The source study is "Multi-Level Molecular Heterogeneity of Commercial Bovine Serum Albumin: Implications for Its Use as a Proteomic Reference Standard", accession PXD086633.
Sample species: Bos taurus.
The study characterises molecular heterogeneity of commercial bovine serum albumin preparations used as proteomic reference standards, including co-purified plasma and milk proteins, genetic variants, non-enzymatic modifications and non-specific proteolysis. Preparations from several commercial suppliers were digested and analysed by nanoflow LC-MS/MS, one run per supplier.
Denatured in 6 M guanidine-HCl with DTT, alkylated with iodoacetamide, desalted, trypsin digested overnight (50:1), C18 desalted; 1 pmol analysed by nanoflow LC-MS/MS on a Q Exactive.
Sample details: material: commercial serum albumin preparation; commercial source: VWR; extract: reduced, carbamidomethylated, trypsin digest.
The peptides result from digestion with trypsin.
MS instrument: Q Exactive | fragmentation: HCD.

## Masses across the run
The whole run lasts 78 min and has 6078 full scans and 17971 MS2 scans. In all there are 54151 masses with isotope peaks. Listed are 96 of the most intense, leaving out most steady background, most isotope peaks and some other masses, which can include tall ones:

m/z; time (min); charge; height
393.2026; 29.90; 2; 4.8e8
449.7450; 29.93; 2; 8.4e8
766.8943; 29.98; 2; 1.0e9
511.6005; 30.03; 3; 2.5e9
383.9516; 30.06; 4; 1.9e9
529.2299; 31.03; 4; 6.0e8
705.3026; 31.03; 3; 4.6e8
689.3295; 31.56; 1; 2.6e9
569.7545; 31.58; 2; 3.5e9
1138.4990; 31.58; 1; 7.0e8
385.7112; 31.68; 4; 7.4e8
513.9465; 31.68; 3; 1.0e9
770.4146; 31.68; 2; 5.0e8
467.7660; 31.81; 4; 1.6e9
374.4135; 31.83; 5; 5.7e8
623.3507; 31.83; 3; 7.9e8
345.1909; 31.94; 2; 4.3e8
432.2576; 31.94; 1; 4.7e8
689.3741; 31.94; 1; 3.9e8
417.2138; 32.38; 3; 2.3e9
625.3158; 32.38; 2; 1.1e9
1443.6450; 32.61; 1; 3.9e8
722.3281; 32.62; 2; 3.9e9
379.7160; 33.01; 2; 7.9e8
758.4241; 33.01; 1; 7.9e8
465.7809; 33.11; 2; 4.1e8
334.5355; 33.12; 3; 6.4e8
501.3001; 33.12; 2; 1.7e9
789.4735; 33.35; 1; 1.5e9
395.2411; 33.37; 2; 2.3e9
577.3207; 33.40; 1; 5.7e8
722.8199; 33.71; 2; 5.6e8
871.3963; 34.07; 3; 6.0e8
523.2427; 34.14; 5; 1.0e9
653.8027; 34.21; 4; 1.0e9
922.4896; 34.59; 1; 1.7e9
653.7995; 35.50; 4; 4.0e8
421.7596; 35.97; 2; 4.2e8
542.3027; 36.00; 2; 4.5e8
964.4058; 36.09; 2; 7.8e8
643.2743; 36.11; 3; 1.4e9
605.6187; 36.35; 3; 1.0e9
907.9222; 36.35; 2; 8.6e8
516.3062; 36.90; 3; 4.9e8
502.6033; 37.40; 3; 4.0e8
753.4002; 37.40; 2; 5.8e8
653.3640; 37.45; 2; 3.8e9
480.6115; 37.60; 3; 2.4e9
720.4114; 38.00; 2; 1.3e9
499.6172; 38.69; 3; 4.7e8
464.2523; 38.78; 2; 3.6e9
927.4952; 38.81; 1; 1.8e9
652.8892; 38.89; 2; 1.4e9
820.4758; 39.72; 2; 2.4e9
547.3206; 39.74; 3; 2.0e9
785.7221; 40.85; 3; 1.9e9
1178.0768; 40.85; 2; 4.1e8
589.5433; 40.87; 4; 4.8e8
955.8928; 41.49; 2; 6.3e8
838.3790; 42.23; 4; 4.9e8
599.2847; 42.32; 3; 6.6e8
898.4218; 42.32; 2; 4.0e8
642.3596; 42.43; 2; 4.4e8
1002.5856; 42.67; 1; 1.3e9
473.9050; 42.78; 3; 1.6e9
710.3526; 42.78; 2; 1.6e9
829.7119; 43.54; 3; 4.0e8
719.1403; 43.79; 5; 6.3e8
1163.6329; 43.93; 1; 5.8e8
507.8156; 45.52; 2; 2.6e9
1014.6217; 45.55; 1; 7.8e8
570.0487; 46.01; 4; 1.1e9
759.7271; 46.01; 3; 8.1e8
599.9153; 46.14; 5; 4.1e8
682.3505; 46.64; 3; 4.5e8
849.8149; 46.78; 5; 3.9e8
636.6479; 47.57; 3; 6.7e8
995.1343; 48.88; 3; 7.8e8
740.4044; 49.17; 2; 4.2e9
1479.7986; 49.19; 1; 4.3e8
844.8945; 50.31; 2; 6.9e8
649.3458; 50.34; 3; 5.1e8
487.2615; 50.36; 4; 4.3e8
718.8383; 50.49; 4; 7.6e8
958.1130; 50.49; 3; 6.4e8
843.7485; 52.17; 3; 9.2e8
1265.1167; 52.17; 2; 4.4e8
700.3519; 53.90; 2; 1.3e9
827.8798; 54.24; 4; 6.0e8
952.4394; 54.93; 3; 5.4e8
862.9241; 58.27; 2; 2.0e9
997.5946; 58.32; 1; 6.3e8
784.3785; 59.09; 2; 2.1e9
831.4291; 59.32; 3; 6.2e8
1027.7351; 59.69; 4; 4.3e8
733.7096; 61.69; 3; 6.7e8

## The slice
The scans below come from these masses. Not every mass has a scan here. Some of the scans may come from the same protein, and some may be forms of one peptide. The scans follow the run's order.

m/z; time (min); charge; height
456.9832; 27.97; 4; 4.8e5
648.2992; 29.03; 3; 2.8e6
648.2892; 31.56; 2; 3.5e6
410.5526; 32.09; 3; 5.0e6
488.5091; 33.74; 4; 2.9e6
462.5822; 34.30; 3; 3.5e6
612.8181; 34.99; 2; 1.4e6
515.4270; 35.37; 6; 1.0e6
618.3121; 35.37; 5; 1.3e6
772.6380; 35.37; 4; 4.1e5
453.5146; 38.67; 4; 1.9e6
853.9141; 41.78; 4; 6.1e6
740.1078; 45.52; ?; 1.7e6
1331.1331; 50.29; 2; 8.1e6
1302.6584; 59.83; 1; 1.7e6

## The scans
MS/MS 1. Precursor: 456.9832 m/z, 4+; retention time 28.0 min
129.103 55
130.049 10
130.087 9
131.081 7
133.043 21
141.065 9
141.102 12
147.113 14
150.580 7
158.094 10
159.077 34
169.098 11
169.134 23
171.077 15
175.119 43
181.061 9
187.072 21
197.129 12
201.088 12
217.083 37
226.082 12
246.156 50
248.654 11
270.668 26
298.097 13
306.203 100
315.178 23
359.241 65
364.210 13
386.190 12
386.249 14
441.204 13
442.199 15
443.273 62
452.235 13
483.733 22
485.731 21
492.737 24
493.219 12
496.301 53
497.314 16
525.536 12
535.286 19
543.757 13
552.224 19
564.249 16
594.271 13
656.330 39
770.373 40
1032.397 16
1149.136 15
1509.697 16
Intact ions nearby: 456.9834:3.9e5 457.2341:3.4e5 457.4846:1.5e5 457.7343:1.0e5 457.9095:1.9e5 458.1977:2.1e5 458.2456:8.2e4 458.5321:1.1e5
Fragment ions: 175.119 -> y1+ | 246.156 -> y2+ | 359.241 -> y3+ | 496.301 -> y4+ | 248.654 -> y4++ | 656.330 -> y5+ | 770.373 -> y6+ | 485.731 -> y8++ | 159.077 -> b2+ | 315.178 -> b3+ | 158.094 -> b3++ | 443.273 -> b4+ | 270.668 -> b5++ | 441.204 -> y7-H2O++ | 141.065 -> b2-H2O+ | 131.081 -> a2+ | 169.134 -> internal PV-CO | 187.072 -> internal DA | 197.129 -> internal PV | 201.088 -> internal AE | 217.083 -> internal TD | 298.097 -> internal C[Carbamidomethyl]H | 386.249 -> internal TRK | 133.043 -> imm. C(cam)
Assignment: GTRKPVTDAENC[Carbamidomethyl]HLAR
Confidence: 0.99
Lower-ranked matches: -

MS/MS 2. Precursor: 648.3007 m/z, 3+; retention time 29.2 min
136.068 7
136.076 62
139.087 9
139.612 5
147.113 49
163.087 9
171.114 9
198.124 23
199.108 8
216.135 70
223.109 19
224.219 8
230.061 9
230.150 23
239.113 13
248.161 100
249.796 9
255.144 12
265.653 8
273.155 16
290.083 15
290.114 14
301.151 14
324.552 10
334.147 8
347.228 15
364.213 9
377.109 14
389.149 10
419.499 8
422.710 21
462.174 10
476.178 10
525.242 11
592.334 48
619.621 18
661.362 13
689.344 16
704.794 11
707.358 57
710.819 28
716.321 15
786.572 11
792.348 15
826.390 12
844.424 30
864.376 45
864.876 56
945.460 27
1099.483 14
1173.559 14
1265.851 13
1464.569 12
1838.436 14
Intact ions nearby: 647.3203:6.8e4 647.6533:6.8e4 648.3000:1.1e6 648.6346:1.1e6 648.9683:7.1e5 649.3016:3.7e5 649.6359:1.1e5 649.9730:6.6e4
Fragment ions: 147.113 -> y1+ | 248.161 -> y2+ | 347.228 -> y3+ | 592.334 -> y6+ | 707.358 -> y7+ | 844.424 -> y8+ | 422.710 -> y8++ | 945.460 -> y9+ | 1173.559 -> y11+ | 710.819 -> y13++ | 792.348 -> y14++ | 864.376 -> y16++ | 216.135 -> b2+ | 273.155 -> b3+ | 1099.483 -> b10+ | 704.794 -> b13++ | 230.150 -> y2-H2O+ | 689.344 -> y7-H2O+ | 826.390 -> y8-H2O+ | 198.124 -> b2-H2O+ | 199.108 -> b2-NH3+ | 255.144 -> b3-H2O+ | 239.113 -> internal TH | 290.083 -> internal C[Carbamidomethyl]E | 377.109 -> internal SC[Carbamidomethyl]E | 389.149 -> internal C[Carbamidomethyl]EV | 476.178 -> internal SC[Carbamidomethyl]EV | 136.076 -> imm. Y | 864.876 -> y16++ iso1
Assignment: SKGSYSC[Carbamidomethyl]EVTHDGSTVTK
Confidence: 0.75
Lower-ranked matches: -

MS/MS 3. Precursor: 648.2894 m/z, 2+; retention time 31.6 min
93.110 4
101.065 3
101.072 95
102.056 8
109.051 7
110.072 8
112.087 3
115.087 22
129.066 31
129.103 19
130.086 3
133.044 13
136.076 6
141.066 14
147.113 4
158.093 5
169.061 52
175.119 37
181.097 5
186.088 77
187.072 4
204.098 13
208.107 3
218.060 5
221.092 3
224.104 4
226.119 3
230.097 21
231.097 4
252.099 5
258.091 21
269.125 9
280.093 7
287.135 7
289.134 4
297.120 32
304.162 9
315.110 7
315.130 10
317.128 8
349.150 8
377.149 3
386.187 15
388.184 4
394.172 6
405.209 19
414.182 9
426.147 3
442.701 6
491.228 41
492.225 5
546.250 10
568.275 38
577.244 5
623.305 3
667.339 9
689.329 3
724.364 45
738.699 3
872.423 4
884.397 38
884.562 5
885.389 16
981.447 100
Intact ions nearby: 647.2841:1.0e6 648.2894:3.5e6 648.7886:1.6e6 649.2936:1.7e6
Fragment ions: 175.119 -> y1+ | 304.162 -> y2+ | 405.209 -> y3+ | 568.275 -> y4+ | 667.339 -> y5+ | 724.364 -> y6+ | 884.397 -> y7+ | 442.701 -> y7++ | 981.447 -> y8+ | 491.228 -> y8++ | 187.072 -> b2+ | 315.130 -> b3+ | 158.093 -> y1-NH3+ | 388.184 -> y3-NH3+ | 546.250 -> y9-H2O++ | 169.061 -> b2-H2O+ | 297.120 -> b3-H2O+ | 394.172 -> b4-H2O+ | 102.056 -> a1+ | 287.135 -> a3+ | 186.088 -> internal GQ | 218.060 -> internal C[Carbamidomethyl]G | 226.119 -> internal QP | 230.097 -> internal PC[Carbamidomethyl]-CO | 231.097 -> internal TE | 258.091 -> internal PC[Carbamidomethyl] | 315.110 -> internal PC[Carbamidomethyl]G | 317.128 -> internal C[Carbamidomethyl]GV | 414.182 -> internal PC[Carbamidomethyl]GV | 577.244 -> internal PC[Carbamidomethyl]GVY | 101.072 -> imm. Q | 112.087 -> imm. R-NH3 | 133.044 -> imm. C(cam) | 136.076 -> imm. Y
Assignment: EGQPC[Carbamidomethyl]GVYTER
Confidence: 0.99
Lower-ranked matches: -

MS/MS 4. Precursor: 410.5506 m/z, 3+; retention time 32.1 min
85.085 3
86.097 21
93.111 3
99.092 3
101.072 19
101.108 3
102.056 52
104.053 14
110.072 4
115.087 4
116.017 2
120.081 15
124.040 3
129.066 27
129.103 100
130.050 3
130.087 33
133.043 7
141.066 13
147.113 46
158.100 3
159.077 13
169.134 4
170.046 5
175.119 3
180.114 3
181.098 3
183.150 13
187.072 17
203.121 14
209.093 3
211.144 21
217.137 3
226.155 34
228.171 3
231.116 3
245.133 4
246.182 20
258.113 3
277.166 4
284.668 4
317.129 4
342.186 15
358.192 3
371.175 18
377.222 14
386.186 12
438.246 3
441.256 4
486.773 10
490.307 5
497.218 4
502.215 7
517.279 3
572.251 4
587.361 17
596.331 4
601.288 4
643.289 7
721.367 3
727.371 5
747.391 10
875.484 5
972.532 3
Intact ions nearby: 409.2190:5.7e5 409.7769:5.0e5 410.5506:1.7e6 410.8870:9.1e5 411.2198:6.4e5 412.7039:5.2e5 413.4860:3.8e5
Fragment ions: 147.113 -> y1+ | 246.182 -> y2+ | 377.222 -> y3+ | 490.307 -> y4+ | 587.361 -> y5+ | 747.391 -> y6+ | 875.484 -> y7+ | 438.246 -> y7++ | 972.532 -> y8+ | 486.773 -> y8++ | 129.066 -> b2+ | 258.113 -> b3+ | 643.289 -> b6+ | 129.103 -> y1-H2O+ | 130.087 -> y1-NH3+ | 228.171 -> y2-H2O+ | 101.072 -> a2+ | 342.186 -> internal PLM | 371.175 -> internal C[Carbamidomethyl]PL | 386.186 -> internal PKC[Carbamidomethyl] | 441.256 -> internal PLMV | 502.215 -> internal C[Carbamidomethyl]PLM | 86.097 -> imm. L/I | 101.108 -> imm. K | 102.056 -> imm. E | 104.053 -> imm. M | 133.043 -> imm. C(cam)
Assignment: AGEPKC[Carbamidomethyl]PLMVK
Confidence: 0.99
Lower-ranked matches: -

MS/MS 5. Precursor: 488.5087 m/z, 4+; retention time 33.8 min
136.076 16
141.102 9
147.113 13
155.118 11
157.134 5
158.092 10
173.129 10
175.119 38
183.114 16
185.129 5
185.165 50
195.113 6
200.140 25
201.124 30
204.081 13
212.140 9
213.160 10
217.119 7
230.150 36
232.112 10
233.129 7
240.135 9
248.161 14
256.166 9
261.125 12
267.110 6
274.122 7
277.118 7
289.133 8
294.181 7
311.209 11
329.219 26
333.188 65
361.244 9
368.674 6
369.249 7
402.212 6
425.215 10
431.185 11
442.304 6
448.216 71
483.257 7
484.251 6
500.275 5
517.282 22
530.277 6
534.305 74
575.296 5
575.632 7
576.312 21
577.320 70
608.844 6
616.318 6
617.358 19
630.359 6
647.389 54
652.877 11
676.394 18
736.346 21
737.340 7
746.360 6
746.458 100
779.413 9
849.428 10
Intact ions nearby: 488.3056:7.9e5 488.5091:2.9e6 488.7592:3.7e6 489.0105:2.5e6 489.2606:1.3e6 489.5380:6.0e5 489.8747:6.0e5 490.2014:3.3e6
Fragment ions: 175.119 -> y1+ | 333.188 -> y3+ | 448.216 -> y4+ | 576.312 -> y5+ | 736.346 -> y6+ | 368.674 -> y6++ | 849.428 -> y7+ | 425.215 -> y7++ | 575.296 -> y14+++ | 158.092 -> y1-NH3+ | 431.185 -> y4-NH3+ | 200.140 -> a2+ | 484.251 -> p-NH3++++ | 575.632 -> y14+++ iso1
Assignment: NLKKENFEVLC[Carbamidomethyl]KDGTR
Confidence: 0.90
Lower-ranked matches: -

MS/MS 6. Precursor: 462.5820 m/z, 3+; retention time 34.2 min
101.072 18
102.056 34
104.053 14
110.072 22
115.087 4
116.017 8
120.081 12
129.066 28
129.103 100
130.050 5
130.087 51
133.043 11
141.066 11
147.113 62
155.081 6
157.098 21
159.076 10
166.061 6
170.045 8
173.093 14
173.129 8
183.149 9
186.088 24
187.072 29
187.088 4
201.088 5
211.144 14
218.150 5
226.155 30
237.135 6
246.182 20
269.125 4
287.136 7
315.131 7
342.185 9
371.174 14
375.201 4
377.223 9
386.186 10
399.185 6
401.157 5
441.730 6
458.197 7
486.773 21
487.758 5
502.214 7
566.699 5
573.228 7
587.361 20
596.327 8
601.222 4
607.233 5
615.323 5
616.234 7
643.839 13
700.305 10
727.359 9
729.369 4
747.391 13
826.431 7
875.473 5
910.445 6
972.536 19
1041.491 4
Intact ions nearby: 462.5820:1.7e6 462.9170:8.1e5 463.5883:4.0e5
Relative to scan 4, the neutral mass is about 156.09 Da heavier. Shared peaks include scan 4's y1+, y2+, y3+, y5+, y6+, y8+ and y8++.
Fragment ions: 147.113 -> y1+ | 246.182 -> y2+ | 377.223 -> y3+ | 587.361 -> y5+ | 747.391 -> y6+ | 972.536 -> y8+ | 486.773 -> y8++ | 615.323 -> y11++ | 643.839 -> y12++ | 157.098 -> b2+ | 130.087 -> y1-NH3+ | 129.103 -> a2+ | 101.072 -> internal GA-CO | 129.066 -> internal GA | 159.076 -> internal GE-CO | 183.149 -> internal PL-CO | 186.088 -> internal GAG | 187.072 -> internal GE | 211.144 -> internal PL | 226.155 -> internal PK | 315.131 -> internal GAGE | 342.185 -> internal PLM | 371.174 -> internal C[Carbamidomethyl]PL | 386.186 -> internal PKC[Carbamidomethyl] | 502.214 -> internal C[Carbamidomethyl]PLM | 596.327 -> internal PKC[Carbamidomethyl]PL | 102.056 -> imm. E | 104.053 -> imm. M | 133.043 -> imm. C(cam)
Assignment: VGAGEPKC[Carbamidomethyl]PLMVK
Confidence: 0.99
Lower-ranked matches: -

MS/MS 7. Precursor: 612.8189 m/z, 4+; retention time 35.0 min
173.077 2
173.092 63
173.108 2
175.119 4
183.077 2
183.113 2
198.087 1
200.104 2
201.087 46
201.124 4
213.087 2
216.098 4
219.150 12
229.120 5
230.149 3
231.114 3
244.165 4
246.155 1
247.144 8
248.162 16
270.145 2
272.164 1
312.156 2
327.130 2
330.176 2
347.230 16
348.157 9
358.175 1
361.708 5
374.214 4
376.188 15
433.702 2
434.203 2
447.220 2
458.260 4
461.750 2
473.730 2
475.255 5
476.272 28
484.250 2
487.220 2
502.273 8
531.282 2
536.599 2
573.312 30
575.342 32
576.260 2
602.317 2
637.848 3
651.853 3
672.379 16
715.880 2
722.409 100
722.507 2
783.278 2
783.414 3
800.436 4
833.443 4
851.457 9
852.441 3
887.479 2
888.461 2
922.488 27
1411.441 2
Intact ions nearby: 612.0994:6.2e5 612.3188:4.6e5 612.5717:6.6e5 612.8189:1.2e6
Fragment ions: 175.119 -> y1+ | 246.155 -> y2+ | 374.214 -> y3+ | 502.273 -> y4+ | 573.312 -> y5+ | 672.379 -> y6+ | 800.436 -> y7+ | 887.479 -> y8+ | 201.087 -> b2+ | 531.282 -> b5+ | 602.317 -> b6+ | 651.853 -> b13++ | 715.880 -> b14++ | 783.414 -> y7-NH3+ | 183.077 -> b2-H2O+ | 173.092 -> a2+ | 272.164 -> internal ALS
Assignment: EATKTAKDALSSVQESQVAQQAR at M+2
Confidence: 0.90
Lower-ranked matches: EATKTAKDALSSVQ[Deamidated]ESQVAQQAR at M+1 (confidence 0.05)
The 1 Da shift has two readings: isotope or deamidation.

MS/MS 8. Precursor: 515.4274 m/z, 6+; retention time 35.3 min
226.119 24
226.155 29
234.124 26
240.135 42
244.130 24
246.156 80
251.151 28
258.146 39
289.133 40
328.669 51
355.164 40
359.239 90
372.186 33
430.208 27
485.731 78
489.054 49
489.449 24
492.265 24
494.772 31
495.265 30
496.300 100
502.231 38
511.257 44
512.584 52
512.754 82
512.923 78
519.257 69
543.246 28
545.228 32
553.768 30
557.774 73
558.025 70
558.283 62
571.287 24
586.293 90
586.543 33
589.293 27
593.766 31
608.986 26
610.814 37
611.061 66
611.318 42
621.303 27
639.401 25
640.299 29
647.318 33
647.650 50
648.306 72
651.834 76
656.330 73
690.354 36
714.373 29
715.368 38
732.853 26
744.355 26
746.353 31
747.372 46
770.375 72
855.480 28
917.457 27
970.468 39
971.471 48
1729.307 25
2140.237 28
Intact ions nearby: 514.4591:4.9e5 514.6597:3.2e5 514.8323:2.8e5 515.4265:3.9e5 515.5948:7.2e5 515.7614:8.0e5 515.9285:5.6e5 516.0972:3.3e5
Relative to scan 1, this peptide measures about 1262.62 Da heavier. The peaks in common include that scan's y2+, y3+, y4+, y5+, y6+ and y8++.
Fragment ions: 246.156 -> y2+ | 359.239 -> y3+ | 496.300 -> y4+ | 656.330 -> y5+ | 328.669 -> y5++ | 770.375 -> y6+ | 970.468 -> y8+ | 485.731 -> y8++ | 543.246 -> y9++ | 593.766 -> y10++ | 608.986 -> y16+++ | 647.318 -> y17+++ | 258.146 -> b2+ | 372.186 -> b3+ | 519.257 -> b4+ | 648.306 -> b5+ | 747.372 -> b6+ | 240.135 -> b2-H2O+ | 355.164 -> b3-NH3+ | 502.231 -> b4-NH3+ | 512.584 -> p-NH3^6 | 226.155 -> internal KP | 244.130 -> internal KD | 251.151 -> internal HL | 289.133 -> internal C[Carbamidomethyl]K | 430.208 -> internal DGTR | 512.754 -> p-NH3^6 iso1 | 512.923 -> p-NH3^6 iso2 | 647.650 -> y17+++ iso1 | 971.471 -> y8+ iso1
Assignment: KENFEVLC[Carbamidomethyl]KDGTRKPVTDAENC[Carbamidomethyl]HLAR
Confidence: 0.99
Lower-ranked matches: -

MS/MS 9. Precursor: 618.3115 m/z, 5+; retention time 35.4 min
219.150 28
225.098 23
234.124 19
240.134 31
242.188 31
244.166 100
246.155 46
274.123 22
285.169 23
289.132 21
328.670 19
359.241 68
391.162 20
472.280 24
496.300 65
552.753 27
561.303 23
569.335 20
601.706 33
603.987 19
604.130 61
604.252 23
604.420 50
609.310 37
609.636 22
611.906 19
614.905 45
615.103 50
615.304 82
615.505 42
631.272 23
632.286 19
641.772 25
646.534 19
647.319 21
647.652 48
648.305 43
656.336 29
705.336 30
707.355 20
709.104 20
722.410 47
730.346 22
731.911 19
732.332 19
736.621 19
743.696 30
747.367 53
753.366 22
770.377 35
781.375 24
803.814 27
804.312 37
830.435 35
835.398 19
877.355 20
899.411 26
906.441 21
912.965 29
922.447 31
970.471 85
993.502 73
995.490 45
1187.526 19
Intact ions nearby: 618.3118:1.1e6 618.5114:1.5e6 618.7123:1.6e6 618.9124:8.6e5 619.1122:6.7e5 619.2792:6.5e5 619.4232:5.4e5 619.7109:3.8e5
The same neutral mass as scan 8, in a different charge state and at about the same time. Recurring here: that scan's y2+, y3+, y4+, y5+, y5++, y6+, y8+ and y17+++.
Fragment ions: 246.155 -> y2+ | 359.241 -> y3+ | 496.300 -> y4+ | 656.336 -> y5+ | 328.670 -> y5++ | 770.377 -> y6+ | 899.411 -> y7+ | 970.471 -> y8+ | 912.965 -> y16++ | 647.319 -> y17+++ | 648.305 -> b5+ | 747.367 -> b6+ | 240.134 -> b2-H2O+ | 631.272 -> b5-NH3+ | 730.346 -> b6-NH3+ | 993.502 -> b17-NH3++ | 614.905 -> p-NH3^5 | 391.162 -> internal ENF | 615.103 -> p-NH3^5 iso1 | 615.304 -> p-NH3^5 iso2 | 615.505 -> p-NH3^5 iso3
Assignment: KENFEVLC[Carbamidomethyl]KDGTRKPVTDAENC[Carbamidomethyl]HLAR
Confidence: 0.90
Lower-ranked matches: -

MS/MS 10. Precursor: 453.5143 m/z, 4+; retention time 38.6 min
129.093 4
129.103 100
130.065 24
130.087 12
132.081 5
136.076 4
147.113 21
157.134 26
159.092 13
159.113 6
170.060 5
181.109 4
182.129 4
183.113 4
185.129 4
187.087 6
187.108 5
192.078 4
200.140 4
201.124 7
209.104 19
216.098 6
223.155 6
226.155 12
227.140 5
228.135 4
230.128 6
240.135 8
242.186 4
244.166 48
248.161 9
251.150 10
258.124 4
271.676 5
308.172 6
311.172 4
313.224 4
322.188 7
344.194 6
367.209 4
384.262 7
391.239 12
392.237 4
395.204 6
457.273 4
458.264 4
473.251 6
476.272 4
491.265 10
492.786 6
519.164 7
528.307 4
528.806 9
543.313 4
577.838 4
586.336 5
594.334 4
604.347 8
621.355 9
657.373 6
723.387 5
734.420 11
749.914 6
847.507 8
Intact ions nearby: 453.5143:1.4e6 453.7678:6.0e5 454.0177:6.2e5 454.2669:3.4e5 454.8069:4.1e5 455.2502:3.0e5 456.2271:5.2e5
Fragment ions: 147.113 -> y1+ | 244.166 -> y2+ | 391.239 -> y3+ | 734.420 -> y6+ | 847.507 -> y7+ | 492.786 -> y8++ | 528.307 -> y9++ | 577.838 -> y10++ | 621.355 -> y11++ | 749.914 -> y13++ | 185.129 -> b2+ | 313.224 -> b3+ | 384.262 -> b4+ | 657.373 -> b6+ | 322.188 -> b9+++ | 129.103 -> y1-H2O+ | 130.087 -> y1-NH3+ | 226.155 -> y2-H2O+ | 227.140 -> y2-NH3+ | 157.134 -> a2+ | 604.347 -> p+++ | 308.172 -> internal VAH | 344.194 -> internal SQK | 395.204 -> internal SVAH | 473.251 -> internal KAWS | 491.265 -> internal SQKF | 159.092 -> imm. W
Assignment: ALKAWSVAHLSQKFPK
Confidence: 0.75
Lower-ranked matches: -

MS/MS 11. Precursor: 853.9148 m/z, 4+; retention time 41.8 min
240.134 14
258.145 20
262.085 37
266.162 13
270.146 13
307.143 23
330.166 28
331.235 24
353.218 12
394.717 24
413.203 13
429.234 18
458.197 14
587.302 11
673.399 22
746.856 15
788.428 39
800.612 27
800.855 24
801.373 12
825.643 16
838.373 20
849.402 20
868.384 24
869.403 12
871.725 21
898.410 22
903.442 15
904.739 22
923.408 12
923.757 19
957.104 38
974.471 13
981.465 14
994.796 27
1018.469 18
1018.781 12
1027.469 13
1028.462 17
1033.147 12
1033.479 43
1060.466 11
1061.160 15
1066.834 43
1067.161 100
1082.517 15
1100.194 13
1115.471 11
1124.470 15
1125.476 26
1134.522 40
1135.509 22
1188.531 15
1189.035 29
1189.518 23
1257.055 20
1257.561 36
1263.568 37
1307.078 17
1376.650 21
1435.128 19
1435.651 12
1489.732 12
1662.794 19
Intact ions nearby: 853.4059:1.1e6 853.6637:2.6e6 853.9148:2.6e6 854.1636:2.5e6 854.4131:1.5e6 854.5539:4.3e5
Fragment ions: 331.235 -> y3+ | 673.399 -> y6+ | 788.428 -> y7+ | 394.717 -> y7++ | 1134.522 -> y10+ | 1263.568 -> y11+ | 1376.650 -> y12+ | 1489.732 -> y13+ | 1124.470 -> y19++ | 429.234 -> b4+ | 1115.471 -> y19-H2O++ | 849.402 -> p-H2O++++ | 330.166 -> internal TDL | 458.197 -> internal ADDR
Assignment: LVTDLTKVH[Carbamidomethyl]TEC[Carbamidomethyl]C[Carbamidomethyl]HGDLLEC[Carbamidomethyl]ADDRADLAK
Confidence: 0.20
Lower-ranked matches: LVTDLTK[Carbamidomethyl]VHTEC[Carbamidomethyl]C[Carbamidomethyl]HGDLLEC[Carbamidomethyl]ADDRADLAK (confidence 0.05); LVTDLTKVHTEC[Carbamidomethyl]C[Carbamidomethyl]H[Carbamidomethyl]GDLLEC[Carbamidomethyl]ADDRADLAK (confidence 0.05)
Too few site-determining ions to place the modification firmly.

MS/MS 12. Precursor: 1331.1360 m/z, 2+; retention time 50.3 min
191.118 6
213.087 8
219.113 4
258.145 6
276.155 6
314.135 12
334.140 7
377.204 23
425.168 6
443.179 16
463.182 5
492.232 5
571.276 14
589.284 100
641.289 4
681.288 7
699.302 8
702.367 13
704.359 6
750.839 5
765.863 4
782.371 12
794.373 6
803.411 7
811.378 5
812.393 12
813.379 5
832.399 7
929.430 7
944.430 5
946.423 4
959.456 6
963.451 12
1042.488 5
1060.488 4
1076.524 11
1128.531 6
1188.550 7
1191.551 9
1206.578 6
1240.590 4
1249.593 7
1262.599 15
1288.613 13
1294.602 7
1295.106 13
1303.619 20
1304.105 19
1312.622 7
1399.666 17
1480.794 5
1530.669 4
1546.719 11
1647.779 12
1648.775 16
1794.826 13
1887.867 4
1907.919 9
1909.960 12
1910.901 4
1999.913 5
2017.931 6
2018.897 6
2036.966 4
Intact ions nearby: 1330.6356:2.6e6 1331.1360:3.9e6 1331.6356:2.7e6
Fragment ions: none made
Assignment: none found

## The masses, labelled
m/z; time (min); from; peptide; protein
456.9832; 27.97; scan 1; GTRKPVTDAENC[Carbamidomethyl]HLAR; TF
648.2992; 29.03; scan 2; SKGSYSC[Carbamidomethyl]EVTHDGSTVTK (uncertain); -
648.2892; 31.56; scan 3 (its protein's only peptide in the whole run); EGQPC[Carbamidomethyl]GVYTER; IGFBP3 (rests on one peptide)
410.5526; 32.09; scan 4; AGEPKC[Carbamidomethyl]PLMVK; TTR
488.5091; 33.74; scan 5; NLKKENFEVLC[Carbamidomethyl]KDGTR; TF
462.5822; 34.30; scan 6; VGAGEPKC[Carbamidomethyl]PLMVK; TTR
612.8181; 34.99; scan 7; EATKTAKDALSSVQESQVAQQAR at M+2; APOC3
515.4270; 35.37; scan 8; KENFEVLC[Carbamidomethyl]KDGTRKPVTDAENC[Carbamidomethyl]HLAR; TF
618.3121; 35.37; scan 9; KENFEVLC[Carbamidomethyl]KDGTRKPVTDAENC[Carbamidomethyl]HLAR; TF
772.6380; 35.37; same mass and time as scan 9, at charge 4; KENFEVLC[Carbamidomethyl]KDGTRKPVTDAENC[Carbamidomethyl]HLAR; TF
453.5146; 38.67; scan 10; ALKAWSVAHLSQKFPK (uncertain); -
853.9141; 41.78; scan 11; LVTDLTKVH[Carbamidomethyl]TEC[Carbamidomethyl]C[Carbamidomethyl]HGDLLEC[Carbamidomethyl]ADDRADLAK (only a guess); ALB of Homo sapiens, a contaminant, if the peptide is right
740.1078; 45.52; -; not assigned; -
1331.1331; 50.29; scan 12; not assigned; -
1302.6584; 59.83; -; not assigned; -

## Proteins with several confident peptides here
- Scans 1, 5, 8 and 9: 3 peptides of Serotransferrin (TF, Q29443). These scans cover residues 579-607 of its 704 residues.
- Scans 4 and 6: 2 peptides of Transthyretin (TTR, O46375). These scans cover residues 23-35 of its 147 residues.